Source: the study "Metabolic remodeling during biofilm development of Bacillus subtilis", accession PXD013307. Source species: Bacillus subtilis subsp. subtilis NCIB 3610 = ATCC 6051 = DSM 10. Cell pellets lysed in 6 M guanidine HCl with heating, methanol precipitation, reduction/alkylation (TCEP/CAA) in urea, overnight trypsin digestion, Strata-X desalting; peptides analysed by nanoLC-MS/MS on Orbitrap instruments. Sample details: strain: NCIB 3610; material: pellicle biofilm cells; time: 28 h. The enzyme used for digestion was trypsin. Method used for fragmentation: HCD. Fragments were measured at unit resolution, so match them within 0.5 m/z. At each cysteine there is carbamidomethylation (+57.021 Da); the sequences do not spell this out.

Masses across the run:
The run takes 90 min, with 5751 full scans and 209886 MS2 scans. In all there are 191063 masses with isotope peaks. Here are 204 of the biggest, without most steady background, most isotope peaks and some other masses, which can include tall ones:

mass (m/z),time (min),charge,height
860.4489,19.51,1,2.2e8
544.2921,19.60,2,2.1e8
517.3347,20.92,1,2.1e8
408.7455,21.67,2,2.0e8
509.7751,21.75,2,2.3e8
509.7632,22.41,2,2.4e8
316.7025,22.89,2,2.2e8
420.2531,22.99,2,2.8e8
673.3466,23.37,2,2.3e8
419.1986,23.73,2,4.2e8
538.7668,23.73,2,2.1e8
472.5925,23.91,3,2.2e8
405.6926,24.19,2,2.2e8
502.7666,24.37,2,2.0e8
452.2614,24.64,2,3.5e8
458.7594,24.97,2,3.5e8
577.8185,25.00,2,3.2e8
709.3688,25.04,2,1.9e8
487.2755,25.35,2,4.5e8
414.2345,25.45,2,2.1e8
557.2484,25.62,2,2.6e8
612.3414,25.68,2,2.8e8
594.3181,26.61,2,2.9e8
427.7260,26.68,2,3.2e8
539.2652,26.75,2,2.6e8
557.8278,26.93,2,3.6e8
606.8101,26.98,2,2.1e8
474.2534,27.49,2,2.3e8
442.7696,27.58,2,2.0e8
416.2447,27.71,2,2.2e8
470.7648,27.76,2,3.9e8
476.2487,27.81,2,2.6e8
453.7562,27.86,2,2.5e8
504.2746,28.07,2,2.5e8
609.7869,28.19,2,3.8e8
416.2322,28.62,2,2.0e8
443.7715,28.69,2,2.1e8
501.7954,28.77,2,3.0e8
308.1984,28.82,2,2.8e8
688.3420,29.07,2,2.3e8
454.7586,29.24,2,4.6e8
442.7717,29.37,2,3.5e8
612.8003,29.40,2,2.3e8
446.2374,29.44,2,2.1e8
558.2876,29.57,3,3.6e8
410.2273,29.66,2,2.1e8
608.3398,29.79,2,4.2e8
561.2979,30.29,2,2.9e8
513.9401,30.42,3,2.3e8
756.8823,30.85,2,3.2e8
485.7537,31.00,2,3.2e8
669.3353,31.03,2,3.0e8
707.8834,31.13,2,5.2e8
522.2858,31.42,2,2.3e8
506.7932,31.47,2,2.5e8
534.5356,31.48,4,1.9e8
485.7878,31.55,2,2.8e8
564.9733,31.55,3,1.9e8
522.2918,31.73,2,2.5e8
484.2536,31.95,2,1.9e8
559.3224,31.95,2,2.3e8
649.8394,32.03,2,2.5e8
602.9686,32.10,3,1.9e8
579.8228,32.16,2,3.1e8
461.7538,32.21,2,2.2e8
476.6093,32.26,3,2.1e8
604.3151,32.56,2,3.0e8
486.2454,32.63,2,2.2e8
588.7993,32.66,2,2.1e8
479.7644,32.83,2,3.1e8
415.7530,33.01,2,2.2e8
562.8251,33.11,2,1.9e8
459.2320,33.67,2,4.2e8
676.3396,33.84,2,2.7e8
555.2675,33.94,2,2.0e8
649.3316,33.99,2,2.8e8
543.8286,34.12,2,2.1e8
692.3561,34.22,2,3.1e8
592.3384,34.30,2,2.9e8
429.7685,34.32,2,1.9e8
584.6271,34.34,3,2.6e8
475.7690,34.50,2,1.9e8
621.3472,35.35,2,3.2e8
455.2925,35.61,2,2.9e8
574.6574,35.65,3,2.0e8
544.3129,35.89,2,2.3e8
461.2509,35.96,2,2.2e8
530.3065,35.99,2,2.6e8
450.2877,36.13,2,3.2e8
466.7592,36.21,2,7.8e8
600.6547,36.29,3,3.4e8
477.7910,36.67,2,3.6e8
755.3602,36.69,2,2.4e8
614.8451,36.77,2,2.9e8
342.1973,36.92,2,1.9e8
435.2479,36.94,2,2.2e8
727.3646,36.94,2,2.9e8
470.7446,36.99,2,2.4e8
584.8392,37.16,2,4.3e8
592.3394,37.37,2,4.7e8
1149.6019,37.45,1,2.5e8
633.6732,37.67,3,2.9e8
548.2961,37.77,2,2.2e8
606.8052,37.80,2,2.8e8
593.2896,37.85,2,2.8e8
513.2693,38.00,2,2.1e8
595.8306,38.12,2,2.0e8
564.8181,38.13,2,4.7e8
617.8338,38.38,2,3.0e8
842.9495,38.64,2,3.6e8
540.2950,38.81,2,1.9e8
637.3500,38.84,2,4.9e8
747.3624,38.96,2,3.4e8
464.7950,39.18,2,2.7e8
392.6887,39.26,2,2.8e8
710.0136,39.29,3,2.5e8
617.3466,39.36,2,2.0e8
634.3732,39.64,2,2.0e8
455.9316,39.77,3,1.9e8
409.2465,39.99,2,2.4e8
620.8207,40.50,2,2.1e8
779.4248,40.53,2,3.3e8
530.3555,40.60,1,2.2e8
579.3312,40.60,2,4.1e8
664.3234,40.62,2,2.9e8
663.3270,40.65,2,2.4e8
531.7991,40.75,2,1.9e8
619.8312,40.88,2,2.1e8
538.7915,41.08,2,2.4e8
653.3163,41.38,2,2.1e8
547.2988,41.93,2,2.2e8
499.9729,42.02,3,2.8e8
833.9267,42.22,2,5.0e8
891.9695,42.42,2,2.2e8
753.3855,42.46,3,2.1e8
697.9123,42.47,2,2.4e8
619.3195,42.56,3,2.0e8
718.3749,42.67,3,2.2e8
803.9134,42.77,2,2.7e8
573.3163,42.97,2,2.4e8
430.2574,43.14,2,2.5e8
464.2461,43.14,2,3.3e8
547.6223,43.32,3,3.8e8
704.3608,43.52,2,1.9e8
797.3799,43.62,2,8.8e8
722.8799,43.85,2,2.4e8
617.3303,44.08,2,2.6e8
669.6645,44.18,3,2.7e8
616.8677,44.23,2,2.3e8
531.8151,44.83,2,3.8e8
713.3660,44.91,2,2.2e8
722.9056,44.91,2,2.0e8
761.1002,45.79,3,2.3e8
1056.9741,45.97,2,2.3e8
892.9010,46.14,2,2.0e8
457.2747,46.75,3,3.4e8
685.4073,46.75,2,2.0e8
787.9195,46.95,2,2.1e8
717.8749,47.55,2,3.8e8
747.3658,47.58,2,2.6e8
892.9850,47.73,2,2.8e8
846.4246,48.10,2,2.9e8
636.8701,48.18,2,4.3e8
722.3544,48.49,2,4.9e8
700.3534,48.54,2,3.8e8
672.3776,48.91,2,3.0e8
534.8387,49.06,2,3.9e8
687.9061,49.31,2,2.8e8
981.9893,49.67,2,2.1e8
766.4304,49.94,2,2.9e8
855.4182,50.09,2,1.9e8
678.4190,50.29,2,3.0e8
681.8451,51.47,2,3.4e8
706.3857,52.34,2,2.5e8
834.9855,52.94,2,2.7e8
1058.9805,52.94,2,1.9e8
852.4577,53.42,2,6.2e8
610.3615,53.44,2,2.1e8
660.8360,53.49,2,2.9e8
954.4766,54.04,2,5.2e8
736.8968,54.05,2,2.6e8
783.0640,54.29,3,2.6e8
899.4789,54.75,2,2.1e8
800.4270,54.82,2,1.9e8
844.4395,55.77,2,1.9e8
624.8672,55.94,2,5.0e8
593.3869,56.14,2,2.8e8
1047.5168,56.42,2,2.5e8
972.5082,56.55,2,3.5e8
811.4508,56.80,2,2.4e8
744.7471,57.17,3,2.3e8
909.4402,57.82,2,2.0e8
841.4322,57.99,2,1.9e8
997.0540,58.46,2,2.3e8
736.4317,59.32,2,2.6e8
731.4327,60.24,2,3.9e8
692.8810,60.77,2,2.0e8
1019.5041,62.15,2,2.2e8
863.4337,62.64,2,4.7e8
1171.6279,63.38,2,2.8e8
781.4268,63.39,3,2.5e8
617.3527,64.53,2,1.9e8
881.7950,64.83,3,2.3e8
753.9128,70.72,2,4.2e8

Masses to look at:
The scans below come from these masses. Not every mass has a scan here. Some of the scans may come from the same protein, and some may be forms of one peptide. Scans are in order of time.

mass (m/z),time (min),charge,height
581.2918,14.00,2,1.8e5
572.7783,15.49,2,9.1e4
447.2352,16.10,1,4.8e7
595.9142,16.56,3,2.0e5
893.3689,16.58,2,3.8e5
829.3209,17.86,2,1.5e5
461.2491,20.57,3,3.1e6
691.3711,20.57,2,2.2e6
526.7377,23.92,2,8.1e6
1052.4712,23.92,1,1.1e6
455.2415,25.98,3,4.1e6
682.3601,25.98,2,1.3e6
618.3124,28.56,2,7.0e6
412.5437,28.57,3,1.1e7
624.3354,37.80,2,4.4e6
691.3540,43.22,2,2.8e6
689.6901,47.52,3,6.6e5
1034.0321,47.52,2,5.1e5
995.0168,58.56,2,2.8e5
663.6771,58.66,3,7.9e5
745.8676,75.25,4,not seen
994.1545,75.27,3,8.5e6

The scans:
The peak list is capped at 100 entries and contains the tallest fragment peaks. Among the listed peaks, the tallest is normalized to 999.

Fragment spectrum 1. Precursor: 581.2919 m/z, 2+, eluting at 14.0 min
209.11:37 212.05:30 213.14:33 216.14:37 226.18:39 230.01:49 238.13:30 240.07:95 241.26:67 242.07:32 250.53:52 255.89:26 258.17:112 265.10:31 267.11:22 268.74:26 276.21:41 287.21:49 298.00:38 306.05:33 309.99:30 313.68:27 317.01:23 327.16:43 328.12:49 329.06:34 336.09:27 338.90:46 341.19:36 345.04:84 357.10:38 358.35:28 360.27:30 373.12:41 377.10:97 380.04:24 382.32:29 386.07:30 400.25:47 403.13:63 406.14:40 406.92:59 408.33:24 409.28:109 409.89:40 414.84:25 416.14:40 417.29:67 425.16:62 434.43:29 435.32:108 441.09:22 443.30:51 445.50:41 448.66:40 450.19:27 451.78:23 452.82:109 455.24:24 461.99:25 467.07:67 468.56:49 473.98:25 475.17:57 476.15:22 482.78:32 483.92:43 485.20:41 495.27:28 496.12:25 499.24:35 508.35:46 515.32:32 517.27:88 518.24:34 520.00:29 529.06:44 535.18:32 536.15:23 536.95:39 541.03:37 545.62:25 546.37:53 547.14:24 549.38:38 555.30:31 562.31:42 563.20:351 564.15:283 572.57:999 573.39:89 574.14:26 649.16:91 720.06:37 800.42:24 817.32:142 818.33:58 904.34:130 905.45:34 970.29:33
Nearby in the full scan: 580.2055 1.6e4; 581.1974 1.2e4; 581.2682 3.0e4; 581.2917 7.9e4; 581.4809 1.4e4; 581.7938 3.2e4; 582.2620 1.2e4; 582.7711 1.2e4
Candidate: QESPASGKTEK
How sure: secure
Not ruled out: -
Annotated peaks: 572.57: p-H2O(2+), 817.32: y8, 904.34: y9, 258.17: b2 or y2-H2O, 409.28: y8(2+), 452.82: y9(2+), 377.10: y3, 240.07: b2-H2O, 649.16: y6, 517.27: y10(2+), 345.04: b3, 425.16: b4-NH3, 818.33: y8+i, 230.01: a2, 562.31: y5, 905.45: y9+i, 317.01: a3

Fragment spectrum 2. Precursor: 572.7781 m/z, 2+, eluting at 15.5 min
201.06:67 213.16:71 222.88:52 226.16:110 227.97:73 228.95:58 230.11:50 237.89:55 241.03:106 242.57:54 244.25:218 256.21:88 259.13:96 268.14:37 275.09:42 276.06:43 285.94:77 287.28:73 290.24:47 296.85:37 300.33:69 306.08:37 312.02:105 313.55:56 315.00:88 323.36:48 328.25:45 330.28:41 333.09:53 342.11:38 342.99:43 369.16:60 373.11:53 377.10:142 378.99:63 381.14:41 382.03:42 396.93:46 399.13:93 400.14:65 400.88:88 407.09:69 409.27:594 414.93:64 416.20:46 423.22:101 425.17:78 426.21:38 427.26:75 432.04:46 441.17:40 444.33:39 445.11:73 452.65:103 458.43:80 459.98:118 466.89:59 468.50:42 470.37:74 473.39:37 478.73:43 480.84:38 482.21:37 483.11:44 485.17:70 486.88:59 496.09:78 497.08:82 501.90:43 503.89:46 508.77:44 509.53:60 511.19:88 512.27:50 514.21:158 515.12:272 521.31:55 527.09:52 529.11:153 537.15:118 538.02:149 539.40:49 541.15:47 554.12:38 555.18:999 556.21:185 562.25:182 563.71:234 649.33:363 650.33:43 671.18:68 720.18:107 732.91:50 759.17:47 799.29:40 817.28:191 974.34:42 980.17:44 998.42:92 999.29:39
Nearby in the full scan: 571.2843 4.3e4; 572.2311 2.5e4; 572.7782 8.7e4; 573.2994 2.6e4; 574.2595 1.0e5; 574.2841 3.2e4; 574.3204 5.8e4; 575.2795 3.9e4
Relative to scan 1, the neutral mass is about 17.03 Da lighter. Shared peaks include scan 1's y3, y5, y6, y8, y8(2+) and y9(2+).
Candidate: [Gln->pyro-Glu]-QESPASGKTEK
How sure: secure
Not ruled out: -
Annotated peaks: 555.18: a6, 409.27: y8(2+), 649.33: y6, 563.71: p-H2O(2+), 817.28: y8, 562.25: y5, 377.10: y3, 720.18: y7, 241.03: b2, 452.65: y9(2+), 259.13: y2-NH3, 998.42: b10, 496.09: b5, 425.17: b4, 407.09: b4-H2O, 650.33: y6+i, 276.06: y2, 999.29: b10+i

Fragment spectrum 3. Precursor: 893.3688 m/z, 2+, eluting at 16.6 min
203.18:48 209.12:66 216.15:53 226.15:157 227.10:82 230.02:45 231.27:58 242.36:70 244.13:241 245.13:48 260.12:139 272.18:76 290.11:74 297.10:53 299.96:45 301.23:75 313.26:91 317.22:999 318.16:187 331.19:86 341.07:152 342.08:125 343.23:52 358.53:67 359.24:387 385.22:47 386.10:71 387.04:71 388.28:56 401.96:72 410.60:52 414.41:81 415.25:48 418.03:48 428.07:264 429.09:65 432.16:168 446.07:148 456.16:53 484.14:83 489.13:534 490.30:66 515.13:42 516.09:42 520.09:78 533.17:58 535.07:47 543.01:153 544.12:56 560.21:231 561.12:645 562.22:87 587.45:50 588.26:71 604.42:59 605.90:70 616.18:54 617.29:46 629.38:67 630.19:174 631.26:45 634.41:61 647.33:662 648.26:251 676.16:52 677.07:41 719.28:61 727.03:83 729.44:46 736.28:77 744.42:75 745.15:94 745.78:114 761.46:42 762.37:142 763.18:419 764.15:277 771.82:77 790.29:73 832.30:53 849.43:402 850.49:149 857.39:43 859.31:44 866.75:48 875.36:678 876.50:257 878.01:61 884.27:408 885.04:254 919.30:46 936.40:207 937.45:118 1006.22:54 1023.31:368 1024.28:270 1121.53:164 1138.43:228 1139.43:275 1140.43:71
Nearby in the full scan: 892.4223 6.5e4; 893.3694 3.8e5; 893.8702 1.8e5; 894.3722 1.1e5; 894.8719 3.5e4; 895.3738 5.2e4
Candidate: KDDSDSDSSSDSAGDGLK
How sure: secure
Not ruled out: -
Annotated peaks: 317.22: y3, 647.33: y7, 561.12: b5, 489.13: y5, 763.18: b7, 884.27: p-H2O(2+), 849.43: y9, 359.24: b3, 1023.31: y11, 1139.43: b11, 428.07: b4-H2O, 244.13: b2, 560.21: y6, 1138.43: y12, 936.40: y10, 630.19: b6-H2O or y7-NH3, 432.16: y4, 1121.53: b11-H2O or y12-NH3, 226.15: b2-H2O, 341.07: b3-H2O, 850.49: y9+i, 446.07: b4, 762.37: y8, 260.12: y2, 937.45: y10+i, 745.15: b7-H2O, 562.22: b5+i, 331.19: a3, 1140.43: b11+i, 629.38: y7-H2O, 490.30: y5+i, 533.17: a5, 216.15: a2

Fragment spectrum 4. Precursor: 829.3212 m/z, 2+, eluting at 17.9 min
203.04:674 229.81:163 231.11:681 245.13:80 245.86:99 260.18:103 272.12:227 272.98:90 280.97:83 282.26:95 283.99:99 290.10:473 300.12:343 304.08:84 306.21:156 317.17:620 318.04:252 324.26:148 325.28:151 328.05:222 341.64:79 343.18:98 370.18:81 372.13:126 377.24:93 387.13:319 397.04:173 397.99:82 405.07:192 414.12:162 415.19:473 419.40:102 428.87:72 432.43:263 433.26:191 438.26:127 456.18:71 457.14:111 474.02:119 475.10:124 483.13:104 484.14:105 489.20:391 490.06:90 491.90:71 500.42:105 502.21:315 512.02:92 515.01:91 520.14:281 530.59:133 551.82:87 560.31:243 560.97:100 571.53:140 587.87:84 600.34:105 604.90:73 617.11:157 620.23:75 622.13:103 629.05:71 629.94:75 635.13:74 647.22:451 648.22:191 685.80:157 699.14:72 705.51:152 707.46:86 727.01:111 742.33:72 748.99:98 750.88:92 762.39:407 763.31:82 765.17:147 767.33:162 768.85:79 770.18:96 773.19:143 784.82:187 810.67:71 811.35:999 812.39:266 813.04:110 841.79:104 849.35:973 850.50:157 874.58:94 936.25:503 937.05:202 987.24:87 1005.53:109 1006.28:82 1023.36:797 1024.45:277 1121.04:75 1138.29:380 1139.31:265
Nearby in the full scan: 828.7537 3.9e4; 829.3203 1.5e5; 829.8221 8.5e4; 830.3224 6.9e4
Relative to scan 3, this peptide measures about 128.10 Da lighter. The peaks in common include that scan's y5, y6, y7, y8, y9, y10, y11 and y12. Shifted by that mass: that scan's b3 to 231.11 (b2 here), b7 to 635.13 (b6 here).
Candidate: DDSDSDSSSDSAGDGLK
How sure: secure
Not ruled out: -
Annotated peaks: 849.35: y9, 1023.36: y11, 231.11: b2, 203.04: a2, 317.17: y3, 936.25: y10, 290.10: a3, 415.19: b4-H2O or y4-NH3, 647.22: y7, 762.39: y8, 489.20: y5, 1138.29: y12, 300.12: b3-H2O or y3-NH3, 502.21: b5-H2O, 520.14: b5, 1024.45: y11+i, 1139.31: y12+i, 560.31: y6, 937.05: y10+i, 405.07: a4, 648.22: y7+i, 617.11: b6-H2O, 850.50: y9+i, 260.18: y2, 490.06: y5+i, 763.31: y8+i, 635.13: b6

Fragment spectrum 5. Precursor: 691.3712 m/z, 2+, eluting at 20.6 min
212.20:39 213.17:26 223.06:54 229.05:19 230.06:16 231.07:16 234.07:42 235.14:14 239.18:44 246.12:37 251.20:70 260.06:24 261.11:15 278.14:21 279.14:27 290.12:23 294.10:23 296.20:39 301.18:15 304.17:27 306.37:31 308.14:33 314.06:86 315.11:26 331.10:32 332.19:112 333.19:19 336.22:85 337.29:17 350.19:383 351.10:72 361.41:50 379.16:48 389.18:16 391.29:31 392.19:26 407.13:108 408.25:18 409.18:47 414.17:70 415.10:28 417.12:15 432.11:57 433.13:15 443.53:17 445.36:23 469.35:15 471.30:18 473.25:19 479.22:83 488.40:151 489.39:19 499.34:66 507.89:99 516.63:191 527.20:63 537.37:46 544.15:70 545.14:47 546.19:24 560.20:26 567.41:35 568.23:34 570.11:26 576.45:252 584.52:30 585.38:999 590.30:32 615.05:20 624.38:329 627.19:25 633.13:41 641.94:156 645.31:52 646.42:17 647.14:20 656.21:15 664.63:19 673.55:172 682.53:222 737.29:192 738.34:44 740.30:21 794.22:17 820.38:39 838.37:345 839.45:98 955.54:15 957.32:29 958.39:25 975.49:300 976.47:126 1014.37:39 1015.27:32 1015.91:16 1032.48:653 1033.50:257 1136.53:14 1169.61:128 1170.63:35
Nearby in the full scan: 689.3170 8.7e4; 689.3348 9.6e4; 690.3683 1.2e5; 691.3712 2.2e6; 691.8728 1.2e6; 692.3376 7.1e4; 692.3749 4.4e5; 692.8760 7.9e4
Candidate: VLHGHTISQYAR
How sure: secure
Not ruled out: -
Annotated peaks: 585.38: y10(2+), 1032.48: y9, 350.19: b3, 838.37: y7, 624.38: y5, 975.49: y8, 1033.50: y9+i, 576.45: y10-H2O(2+), 682.53: p-H2O(2+), 737.29: y6, 516.63: y9(2+), 641.94: y11(2+), 488.40: y8(2+), 1169.61: y10, 976.47: y8+i, 332.19: b3-H2O, 407.13: b4, 507.89: y9-H2O(2+), 839.45: y7+i, 351.10: b3+i, 544.15: b5, 645.31: b6, 379.16: a4, 409.18: y3, 537.37: y4, 738.34: y6+i, 820.38: y7-H2O, 246.12: y2, 1170.63: y10+i, 740.30: b7-H2O, 408.25: b4+i, 646.42: b6+i

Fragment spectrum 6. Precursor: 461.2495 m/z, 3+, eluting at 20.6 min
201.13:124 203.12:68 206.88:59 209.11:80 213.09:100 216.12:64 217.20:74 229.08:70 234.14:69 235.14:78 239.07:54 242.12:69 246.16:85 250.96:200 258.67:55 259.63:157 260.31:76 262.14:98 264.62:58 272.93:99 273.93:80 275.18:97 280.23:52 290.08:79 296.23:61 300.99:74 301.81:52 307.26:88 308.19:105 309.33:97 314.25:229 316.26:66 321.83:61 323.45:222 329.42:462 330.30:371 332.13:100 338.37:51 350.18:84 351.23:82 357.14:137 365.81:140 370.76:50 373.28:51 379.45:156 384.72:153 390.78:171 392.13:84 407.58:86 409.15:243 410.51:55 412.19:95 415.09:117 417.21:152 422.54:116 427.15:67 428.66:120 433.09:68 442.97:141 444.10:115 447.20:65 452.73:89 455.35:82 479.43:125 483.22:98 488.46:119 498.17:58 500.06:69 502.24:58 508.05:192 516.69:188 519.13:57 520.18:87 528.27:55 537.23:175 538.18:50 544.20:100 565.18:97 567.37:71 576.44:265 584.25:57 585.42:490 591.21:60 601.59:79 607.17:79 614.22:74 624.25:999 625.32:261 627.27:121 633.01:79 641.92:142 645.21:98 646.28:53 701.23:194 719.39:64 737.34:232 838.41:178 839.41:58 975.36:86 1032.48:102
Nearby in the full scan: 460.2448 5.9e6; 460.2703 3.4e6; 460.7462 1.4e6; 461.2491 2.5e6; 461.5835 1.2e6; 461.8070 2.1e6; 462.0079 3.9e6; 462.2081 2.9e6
The same neutral mass as scan 5, in a different charge state and at about the same time. Shared peaks include that scan's y6, y7, y8, y8(2+), y9, y9(2+), y10(2+) and y11(2+).
Candidate: VLHGHTISQYAR
How sure: secure
Not ruled out: -
Annotated peaks: 624.25: y5, 585.42: y10(2+), 625.32: y5+i, 409.15: y3, 737.34: y6, 314.25: b6-H2O(2+), 323.45: b6(2+), 516.69: y9(2+), 838.41: y7, 537.23: y4, 641.92: y11(2+), 627.27: b6-H2O, 488.46: y8(2+), 1032.48: y9, 544.20: b5, 332.13: b3-H2O, 213.09: b2, 645.21: b6, 520.18: y4-NH3, 975.36: y8, 246.16: y2, 392.13: y3-NH3, 350.18: b3, 455.35: p-H2O(3+), 229.08: y2-NH3, 719.39: y6-H2O, 839.41: y7+i, 646.28: b6+i, 538.18: y4+i

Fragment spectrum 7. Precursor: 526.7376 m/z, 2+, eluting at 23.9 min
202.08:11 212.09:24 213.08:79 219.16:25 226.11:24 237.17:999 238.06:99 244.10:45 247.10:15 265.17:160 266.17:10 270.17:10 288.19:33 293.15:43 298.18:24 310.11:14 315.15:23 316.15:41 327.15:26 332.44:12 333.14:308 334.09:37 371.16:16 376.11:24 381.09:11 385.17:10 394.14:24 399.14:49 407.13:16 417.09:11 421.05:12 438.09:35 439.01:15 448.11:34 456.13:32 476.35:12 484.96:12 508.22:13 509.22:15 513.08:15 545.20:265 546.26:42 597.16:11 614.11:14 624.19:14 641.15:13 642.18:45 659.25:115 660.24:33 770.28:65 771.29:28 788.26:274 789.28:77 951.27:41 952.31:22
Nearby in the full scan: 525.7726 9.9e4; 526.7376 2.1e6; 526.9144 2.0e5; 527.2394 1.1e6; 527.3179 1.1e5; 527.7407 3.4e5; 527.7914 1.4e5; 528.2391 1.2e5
Candidate: TYENPDWK
How sure: secure
Not ruled out: -
Annotated peaks: 237.17: a2, 333.14: y2, 788.26: y6, 545.20: y4, 265.17: b2, 659.25: y5, 789.28: y6+i, 770.28: y6-H2O, 642.18: y5-NH3, 546.26: y4+i, 951.27: y7, 316.15: y2-NH3, 448.11: y3, 660.24: y5+i, 394.14: b3, 376.11: b3-H2O, 315.15: y2-H2O, 952.31: y7+i

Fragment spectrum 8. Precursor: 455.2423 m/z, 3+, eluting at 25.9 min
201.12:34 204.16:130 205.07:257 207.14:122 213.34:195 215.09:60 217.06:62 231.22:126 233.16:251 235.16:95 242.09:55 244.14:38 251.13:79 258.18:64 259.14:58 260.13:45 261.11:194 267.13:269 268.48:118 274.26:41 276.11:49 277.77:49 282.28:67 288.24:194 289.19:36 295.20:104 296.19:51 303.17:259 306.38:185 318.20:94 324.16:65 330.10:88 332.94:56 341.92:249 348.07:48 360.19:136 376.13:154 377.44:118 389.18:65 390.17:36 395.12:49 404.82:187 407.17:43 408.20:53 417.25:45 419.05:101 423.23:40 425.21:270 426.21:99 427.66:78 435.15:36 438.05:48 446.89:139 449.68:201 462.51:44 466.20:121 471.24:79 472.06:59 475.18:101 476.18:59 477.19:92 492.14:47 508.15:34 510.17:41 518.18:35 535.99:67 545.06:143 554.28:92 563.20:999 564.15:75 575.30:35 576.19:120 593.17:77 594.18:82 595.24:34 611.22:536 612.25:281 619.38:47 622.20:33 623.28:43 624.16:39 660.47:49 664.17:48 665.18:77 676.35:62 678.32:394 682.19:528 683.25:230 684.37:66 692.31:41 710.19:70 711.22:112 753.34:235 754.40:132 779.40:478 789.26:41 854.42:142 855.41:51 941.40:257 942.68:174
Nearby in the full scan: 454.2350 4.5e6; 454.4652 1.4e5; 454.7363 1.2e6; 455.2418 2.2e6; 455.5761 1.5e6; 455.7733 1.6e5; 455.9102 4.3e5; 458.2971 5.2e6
Candidate: KFFSTAAGEHLR
How sure: secure
Not ruled out: -
Annotated peaks: 611.22: y5 or b5, 682.19: y6 or b6, 425.21: y3, 941.40: y9, 341.92: y6(2+) or b6(2+), 753.34: y7 or b7, 288.24: y2, 306.38: b5(2+) or y5(2+), 545.06: y10(2+), 854.42: y8, 377.44: y7(2+) or b7(2+), 426.21: y3+i, 554.28: y4, 594.18: b5-NH3 or y5-NH3, 471.24: y9(2+), 427.66: y8(2+), 408.20: y3-NH3, 855.41: y8+i, 276.11: b2, 510.17: b4, 423.23: b3

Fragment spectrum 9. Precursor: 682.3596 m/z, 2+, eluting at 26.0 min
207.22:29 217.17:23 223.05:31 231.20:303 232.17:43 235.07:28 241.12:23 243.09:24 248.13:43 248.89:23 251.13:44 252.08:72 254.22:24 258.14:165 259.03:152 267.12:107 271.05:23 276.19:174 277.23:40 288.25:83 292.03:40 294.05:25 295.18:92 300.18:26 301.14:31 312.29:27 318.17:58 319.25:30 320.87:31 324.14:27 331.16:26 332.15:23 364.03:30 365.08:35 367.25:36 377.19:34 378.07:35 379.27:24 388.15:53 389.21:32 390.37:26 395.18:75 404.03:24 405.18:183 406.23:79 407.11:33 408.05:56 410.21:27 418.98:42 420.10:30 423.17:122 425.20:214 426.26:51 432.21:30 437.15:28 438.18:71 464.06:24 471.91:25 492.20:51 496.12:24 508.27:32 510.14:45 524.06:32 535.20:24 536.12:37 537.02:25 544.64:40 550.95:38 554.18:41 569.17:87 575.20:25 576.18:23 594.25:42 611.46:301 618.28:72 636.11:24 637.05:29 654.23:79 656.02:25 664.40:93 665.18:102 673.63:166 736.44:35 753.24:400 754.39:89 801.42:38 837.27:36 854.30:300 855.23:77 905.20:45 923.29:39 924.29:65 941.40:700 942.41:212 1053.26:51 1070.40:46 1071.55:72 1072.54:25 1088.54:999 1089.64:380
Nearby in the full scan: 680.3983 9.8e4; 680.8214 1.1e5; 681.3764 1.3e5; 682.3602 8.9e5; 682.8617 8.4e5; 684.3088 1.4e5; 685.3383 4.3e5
Same neutral mass as scan 8, at another charge and at about the same time. Recurring here: scan 8's b2, b3, b4, y2, y3, y4, y8 and y9.
Candidate: KFFSTAAGEHLR
How sure: secure
Not ruled out: -
Annotated peaks: 1088.54: y10, 941.40: y9, 753.24: y7, 1089.64: y10+i, 611.46: y5 or b5, 854.30: y8, 425.20: y3, 942.41: y9+i, 405.18: b3-H2O, 276.19: b2, 673.63: p-H2O(2+), 258.14: b2-H2O, 423.17: b3, 665.18: b6-NH3 or y6-NH3, 664.40: b6-H2O or y6-H2O, 754.39: y7+i, 288.25: y2, 855.23: y8+i, 395.18: a3, 426.26: y3+i, 492.20: b4-H2O, 510.14: b4, 248.13: a2, 554.18: y4

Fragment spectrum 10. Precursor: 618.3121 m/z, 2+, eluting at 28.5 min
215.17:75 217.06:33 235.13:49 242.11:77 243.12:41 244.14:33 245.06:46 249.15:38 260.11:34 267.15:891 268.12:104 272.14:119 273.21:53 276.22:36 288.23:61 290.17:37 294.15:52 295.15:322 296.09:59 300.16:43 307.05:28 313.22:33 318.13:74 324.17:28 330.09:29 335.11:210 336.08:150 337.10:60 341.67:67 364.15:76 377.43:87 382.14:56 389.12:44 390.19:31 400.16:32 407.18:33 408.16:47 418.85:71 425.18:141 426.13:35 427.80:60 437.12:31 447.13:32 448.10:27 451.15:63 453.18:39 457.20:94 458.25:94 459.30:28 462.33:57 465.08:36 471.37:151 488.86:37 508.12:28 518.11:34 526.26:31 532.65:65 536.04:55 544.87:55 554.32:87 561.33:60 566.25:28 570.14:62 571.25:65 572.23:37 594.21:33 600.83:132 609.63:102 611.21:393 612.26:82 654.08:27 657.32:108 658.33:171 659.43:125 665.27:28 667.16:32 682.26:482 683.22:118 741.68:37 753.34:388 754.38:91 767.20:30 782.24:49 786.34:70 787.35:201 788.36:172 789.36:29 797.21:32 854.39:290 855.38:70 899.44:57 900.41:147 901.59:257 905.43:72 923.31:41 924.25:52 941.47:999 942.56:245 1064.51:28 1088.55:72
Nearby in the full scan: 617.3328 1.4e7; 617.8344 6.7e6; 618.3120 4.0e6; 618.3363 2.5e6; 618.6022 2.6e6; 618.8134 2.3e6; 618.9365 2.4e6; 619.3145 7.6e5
Compared with scan 9, the neutral mass is about 128.10 Da lighter. The peaks in common include that scan's y2, y3, y4, y7, y8, y9 and y10. Shifted by that mass: scan 9's b3 to 295.15 (b2 here), b4 to 382.14 (b3 here).
Candidate: FFSTAAGEHLR
How sure: secure
Not ruled out: -
Annotated peaks: 941.47: y9, 267.15: a2, 682.26: y6, 611.21: y5, 753.34: y7, 295.15: b2, 854.39: y8, 942.56: y9+i, 471.37: y9(2+), 425.18: y3, 683.22: y6+i, 754.38: y7+i, 554.32: y4, 377.43: y7(2+), 612.26: y5+i, 364.15: b3-H2O, 1088.55: y10, 855.38: y8+i, 288.23: y2, 382.14: b3, 408.16: y3-NH3, 465.08: b4-H2O, 426.13: y3+i, 594.21: y5-NH3, 407.18: y3-H2O, 526.26: a5

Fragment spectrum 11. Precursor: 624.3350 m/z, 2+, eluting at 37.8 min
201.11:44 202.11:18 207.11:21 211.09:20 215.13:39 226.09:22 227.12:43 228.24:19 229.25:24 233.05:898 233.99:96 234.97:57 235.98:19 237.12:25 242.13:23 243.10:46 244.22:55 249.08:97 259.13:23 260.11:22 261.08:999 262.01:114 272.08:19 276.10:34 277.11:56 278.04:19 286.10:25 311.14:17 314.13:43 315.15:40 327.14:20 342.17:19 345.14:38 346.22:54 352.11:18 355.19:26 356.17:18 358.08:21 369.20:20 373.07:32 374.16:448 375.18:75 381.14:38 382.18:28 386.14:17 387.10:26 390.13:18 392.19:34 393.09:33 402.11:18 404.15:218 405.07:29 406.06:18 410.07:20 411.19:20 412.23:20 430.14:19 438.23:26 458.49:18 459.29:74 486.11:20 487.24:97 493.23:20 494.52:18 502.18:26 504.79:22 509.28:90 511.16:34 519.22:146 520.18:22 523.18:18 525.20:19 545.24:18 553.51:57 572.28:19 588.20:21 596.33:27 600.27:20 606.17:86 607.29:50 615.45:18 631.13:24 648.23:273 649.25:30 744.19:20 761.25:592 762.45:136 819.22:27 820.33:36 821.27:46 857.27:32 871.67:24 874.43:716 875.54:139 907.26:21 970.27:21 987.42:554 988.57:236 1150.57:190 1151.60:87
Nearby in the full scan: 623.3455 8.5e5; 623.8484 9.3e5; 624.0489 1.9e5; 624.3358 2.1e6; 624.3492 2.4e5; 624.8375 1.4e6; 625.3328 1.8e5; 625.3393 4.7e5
Candidate: PYIILEDQTR
How sure: secure
Not ruled out: -
Annotated peaks: 261.08: b2, 233.05: a2, 874.43: y7, 761.25: y6, 987.42: y8, 374.16: b3, 648.23: y5, 988.57: y8+i, 404.15: y3, 1150.57: y9, 519.22: y4, 875.54: y7+i, 487.24: b4, 1151.60: y9+i, 375.18: b3+i, 459.29: a4, 346.22: a3, 243.10: b2-H2O, 381.14: y6(2+), 276.10: y2, 649.25: y5+i, 405.07: y3+i, 502.18: y4-NH3, 259.13: y2-NH3, 520.18: y4+i, 600.27: b5

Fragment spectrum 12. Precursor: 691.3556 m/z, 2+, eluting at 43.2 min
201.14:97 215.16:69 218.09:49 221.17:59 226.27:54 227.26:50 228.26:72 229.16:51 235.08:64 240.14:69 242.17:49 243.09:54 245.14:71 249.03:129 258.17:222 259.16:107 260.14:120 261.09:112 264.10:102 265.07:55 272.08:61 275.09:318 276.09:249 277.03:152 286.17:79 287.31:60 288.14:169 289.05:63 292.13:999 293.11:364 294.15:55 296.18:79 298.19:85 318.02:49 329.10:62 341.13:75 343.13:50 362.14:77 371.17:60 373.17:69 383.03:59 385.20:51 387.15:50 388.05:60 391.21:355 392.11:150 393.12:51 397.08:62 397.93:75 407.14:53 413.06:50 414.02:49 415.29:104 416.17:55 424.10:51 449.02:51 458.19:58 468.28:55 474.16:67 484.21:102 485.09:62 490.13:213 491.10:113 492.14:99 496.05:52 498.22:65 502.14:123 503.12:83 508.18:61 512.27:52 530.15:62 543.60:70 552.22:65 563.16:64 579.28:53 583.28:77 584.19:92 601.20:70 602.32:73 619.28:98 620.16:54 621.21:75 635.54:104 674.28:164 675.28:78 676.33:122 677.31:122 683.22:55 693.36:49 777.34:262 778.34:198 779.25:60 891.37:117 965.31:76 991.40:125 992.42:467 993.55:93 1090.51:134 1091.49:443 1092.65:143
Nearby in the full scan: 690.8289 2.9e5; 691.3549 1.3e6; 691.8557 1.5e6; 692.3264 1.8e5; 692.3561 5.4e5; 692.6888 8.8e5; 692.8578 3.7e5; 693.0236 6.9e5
Candidate: YQVTITWVDEK
How sure: secure
Not ruled out: -
Annotated peaks: 292.13: b2, 391.21: y3 or b3, 275.09: b2-NH3, 777.34: y6, 258.17: y2-H2O, 490.13: y4, 1090.51: y9, 991.40: y8 or b8, 676.33: y5, 264.10: a2, 474.16: b4-H2O

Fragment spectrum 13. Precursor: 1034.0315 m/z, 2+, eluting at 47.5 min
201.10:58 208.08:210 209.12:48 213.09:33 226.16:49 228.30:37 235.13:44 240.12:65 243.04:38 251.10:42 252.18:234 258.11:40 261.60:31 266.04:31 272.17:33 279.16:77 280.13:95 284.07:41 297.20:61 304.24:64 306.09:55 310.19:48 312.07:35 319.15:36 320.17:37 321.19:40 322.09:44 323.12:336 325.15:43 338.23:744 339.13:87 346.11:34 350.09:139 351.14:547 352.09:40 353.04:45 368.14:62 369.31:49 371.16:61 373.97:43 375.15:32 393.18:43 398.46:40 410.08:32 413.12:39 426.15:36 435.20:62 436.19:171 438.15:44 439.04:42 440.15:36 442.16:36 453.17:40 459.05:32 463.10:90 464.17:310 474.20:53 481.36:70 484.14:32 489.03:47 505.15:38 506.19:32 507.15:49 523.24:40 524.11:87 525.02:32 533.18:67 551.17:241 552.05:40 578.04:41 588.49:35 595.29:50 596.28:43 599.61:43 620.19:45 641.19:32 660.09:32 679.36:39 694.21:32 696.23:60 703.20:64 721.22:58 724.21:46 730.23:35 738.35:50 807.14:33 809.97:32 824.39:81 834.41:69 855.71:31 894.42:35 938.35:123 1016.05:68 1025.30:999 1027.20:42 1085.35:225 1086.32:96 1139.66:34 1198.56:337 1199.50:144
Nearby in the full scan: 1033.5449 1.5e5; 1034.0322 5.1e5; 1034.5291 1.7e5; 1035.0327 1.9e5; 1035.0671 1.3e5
Candidate: QPAAISSTILFNQTAADYR
How sure: secure
Not ruled out: -
Annotated peaks: 1025.30: p-H2O(2+), 338.23: y2, 351.14: b4-NH3, 1198.56: y10, 464.17: b5-NH3, 551.17: b6-NH3, 1085.35: y9, 208.08: b2-H2O, 436.19: y3-NH3, 1199.50: y10+i, 350.09: b4-H2O, 938.35: y8, 1086.32: y9+i, 280.13: b3-NH3, 463.10: b5-H2O, 524.11: y4, 824.39: y7, 279.16: b3-H2O, 481.36: b5, 368.14: b4, 435.20: y3-H2O, 297.20: b3, 696.23: y6, 595.29: y5, 738.35: b8-H2O, 226.16: b2, 352.09: b4-NH3+i, 552.05: b6-NH3+i, 320.17: y2-H2O, 525.02: y4+i

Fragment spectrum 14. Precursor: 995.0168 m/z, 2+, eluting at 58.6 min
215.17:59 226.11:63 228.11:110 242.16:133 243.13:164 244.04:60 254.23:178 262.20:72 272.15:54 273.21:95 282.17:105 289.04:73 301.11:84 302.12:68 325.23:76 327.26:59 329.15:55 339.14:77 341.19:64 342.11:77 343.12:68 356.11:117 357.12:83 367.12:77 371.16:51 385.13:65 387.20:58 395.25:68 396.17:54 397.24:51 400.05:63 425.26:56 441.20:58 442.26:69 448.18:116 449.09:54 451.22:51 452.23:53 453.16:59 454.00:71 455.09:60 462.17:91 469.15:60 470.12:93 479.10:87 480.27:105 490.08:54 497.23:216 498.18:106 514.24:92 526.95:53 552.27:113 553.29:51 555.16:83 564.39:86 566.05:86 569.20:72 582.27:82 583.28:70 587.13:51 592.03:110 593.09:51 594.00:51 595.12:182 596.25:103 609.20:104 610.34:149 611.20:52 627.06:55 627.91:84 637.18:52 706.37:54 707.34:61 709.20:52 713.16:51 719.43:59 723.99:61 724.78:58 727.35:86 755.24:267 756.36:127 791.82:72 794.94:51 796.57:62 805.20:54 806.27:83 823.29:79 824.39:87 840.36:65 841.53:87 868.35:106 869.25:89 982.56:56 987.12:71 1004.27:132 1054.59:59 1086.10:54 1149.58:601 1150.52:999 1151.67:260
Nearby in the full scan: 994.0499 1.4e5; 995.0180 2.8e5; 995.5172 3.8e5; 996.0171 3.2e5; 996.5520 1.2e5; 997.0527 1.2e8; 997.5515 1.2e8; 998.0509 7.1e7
Candidate: GTLQNINVPALLCFGEDK
How sure: probable
Not ruled out: -
Annotated peaks: 1149.58: y10, 755.24: y6, 497.23: b5-NH3, 595.12: y5, 610.34: b6-NH3, 756.36: y6+i, 448.18: y4, 868.35: y7, 609.20: b6-H2O, 514.24: b5, 262.20: y2, 840.36: b8, 272.15: b3, 611.20: b6-NH3+i

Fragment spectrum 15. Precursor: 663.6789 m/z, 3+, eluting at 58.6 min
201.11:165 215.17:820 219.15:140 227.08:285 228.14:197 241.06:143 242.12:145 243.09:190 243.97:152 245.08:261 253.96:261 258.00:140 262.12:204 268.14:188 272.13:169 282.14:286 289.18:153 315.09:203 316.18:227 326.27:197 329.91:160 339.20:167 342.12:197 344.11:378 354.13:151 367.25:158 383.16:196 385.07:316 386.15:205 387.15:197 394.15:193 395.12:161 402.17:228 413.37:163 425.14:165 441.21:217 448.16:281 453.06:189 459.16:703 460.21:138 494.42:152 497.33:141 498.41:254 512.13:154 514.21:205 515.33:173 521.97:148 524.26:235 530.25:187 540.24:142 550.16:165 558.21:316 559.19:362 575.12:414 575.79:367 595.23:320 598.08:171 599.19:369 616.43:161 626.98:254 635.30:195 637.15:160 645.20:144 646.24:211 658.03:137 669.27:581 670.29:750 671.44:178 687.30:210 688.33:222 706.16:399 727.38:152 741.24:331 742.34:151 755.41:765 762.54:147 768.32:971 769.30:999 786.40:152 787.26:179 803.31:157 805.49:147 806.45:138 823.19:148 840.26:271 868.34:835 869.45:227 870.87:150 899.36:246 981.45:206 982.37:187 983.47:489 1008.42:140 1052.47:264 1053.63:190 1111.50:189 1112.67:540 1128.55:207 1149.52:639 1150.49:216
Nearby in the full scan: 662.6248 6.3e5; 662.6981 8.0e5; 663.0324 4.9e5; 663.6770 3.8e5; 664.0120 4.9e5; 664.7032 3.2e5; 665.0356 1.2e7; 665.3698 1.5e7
The same neutral mass as scan 14, at another charge and at about the same time. The peaks in common include that scan's b3, b5, y2, y4, y5, y6, y7 and y10.
Candidate: GTLQNINVPALLCFGEDK
How sure: secure
Not ruled out: -
Annotated peaks: 868.34: y7, 755.41: y6, 1149.52: y10, 575.12: y10(2+), 741.24: b7, 595.23: y5, 448.16: y4, 1052.47: y9, 245.08: y2-NH3, 869.45: y7+i, 1150.49: y10+i, 981.45: y8, 514.21: b5, 262.12: y2, 383.16: b4-NH3, 1053.63: y9+i, 272.13: b3, 742.34: b7+i, 1008.42: b10

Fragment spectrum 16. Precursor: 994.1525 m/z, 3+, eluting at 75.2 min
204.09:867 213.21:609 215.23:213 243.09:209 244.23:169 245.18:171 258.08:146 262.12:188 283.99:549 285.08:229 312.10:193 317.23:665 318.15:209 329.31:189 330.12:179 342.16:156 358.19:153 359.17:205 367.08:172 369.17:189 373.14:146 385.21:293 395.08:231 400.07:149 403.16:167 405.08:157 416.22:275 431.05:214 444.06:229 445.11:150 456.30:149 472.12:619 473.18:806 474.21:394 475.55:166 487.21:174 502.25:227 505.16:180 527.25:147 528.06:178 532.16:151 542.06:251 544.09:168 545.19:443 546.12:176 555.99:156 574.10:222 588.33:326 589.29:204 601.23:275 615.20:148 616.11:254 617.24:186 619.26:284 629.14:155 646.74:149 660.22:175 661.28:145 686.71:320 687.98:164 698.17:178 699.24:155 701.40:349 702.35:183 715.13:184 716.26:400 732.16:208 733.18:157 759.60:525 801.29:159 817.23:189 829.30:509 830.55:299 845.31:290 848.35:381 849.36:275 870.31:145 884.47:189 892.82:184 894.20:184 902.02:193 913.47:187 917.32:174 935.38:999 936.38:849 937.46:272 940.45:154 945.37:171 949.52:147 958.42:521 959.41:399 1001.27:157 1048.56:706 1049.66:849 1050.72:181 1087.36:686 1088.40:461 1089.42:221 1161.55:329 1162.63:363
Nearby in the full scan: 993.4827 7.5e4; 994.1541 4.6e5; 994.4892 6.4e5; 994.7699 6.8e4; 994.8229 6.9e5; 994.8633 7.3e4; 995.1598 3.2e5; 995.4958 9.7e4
Candidate: SSHCPFLEEPDAFNSTLLSFLDGVIGK
How sure: secure
Not ruled out: -
Annotated peaks: 935.38: y9, 204.09: y2, 473.18: y5, 1048.56: y10, 1087.36: b9, 317.23: y3, 472.12: b4, 283.99: a3, 759.60: b13(2+), 958.42: b8, 829.30: b7, 1088.40: b9+i, 716.26: b6, 959.41: b8+i, 848.35: y8, 701.40: y7, 1161.55: y11, 588.33: y6, 416.22: y4, 312.10: b3, 702.35: y7+i, 801.29: a7

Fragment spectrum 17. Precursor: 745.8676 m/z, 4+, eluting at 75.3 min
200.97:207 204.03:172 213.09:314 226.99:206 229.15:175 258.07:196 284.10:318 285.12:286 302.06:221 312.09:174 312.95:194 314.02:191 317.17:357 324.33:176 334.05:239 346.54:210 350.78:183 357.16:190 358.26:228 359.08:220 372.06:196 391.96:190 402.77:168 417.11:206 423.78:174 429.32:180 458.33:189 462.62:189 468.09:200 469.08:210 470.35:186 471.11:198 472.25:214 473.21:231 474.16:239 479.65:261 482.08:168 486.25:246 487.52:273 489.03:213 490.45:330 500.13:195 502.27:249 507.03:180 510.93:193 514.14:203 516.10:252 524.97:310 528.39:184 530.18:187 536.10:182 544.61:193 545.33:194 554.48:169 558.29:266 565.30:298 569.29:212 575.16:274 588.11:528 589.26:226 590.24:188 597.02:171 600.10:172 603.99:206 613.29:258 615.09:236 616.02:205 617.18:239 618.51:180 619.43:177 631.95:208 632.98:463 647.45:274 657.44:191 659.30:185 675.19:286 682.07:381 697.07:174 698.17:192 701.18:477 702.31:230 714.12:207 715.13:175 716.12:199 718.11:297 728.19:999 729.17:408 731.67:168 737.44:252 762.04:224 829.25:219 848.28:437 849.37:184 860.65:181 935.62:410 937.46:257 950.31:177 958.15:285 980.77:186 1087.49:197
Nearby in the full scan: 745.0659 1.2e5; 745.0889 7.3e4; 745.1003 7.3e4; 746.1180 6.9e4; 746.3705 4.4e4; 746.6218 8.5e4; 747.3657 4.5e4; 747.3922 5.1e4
The same neutral mass as scan 16, in a different charge state and at about the same time. The peaks in common include that scan's b8, y2, y3, y5, y6, y7, y8 and y9.
Candidate: SSHCPFLEEPDAFNSTLLSFLDGVIGK
How sure: secure
Not ruled out: -
Annotated peaks: 588.11: y6, 701.18: y7, 848.28: y8, 935.62: y9, 317.17: y3, 284.10: a3, 524.97: y10(2+), 675.19: y13(2+), 958.15: b8, 479.65: b8(2+), 473.21: y5, 702.31: y7+i, 589.26: y6+i, 829.25: b7, 716.12: b6, 849.37: y8+i, 312.09: b3, 204.03: y2

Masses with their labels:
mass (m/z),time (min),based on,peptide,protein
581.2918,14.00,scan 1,QESPASGKTEK,yrrS
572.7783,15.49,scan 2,[Gln->pyro-Glu]-QESPASGKTEK,yrrS
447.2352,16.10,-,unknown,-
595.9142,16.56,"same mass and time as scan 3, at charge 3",KDDSDSDSSSDSAGDGLK,yrrS
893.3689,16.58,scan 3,KDDSDSDSSSDSAGDGLK,yrrS
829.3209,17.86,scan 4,DDSDSDSSSDSAGDGLK,yrrS
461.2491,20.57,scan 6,VLHGHTISQYAR,ydjP
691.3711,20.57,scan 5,VLHGHTISQYAR,ydjP
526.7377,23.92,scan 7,TYENPDWK,yrrS
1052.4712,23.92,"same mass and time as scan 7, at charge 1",TYENPDWK,yrrS
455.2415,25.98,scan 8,KFFSTAAGEHLR,ydjP
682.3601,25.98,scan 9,KFFSTAAGEHLR,ydjP
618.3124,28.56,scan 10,FFSTAAGEHLR,ydjP
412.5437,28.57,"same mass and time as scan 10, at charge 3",FFSTAAGEHLR,ydjP
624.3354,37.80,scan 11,PYIILEDQTR,ydjP
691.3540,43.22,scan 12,YQVTITWVDEK,yrrS
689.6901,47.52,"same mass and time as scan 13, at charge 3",QPAAISSTILFNQTAADYR,ydjP
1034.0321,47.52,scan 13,QPAAISSTILFNQTAADYR,ydjP
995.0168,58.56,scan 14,GTLQNINVPALLCFGEDK,ydjP
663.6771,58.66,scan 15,GTLQNINVPALLCFGEDK,ydjP
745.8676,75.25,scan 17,SSHCPFLEEPDAFNSTLLSFLDGVIGK,ydjP
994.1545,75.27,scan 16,SSHCPFLEEPDAFNSTLLSFLDGVIGK,ydjP

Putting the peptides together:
- Scans 1, 2, 3, 4, 7 and 12: 5 peptides of Uncharacterized membrane protein YrrS (yrrS, O32031). These scans cover residues 59-69, 106-123, 139-146 and 212-222 of its 233 residues.
- Scans 5, 6, 8, 9, 10, 11, 13, 14, 15, 16 and 17: 7 peptides of AB hydrolase superfamily protein YdjP (ydjP, O34592). These scans cover residues 2-11, 63-74, 182-230 and 244-270 of its 271 residues.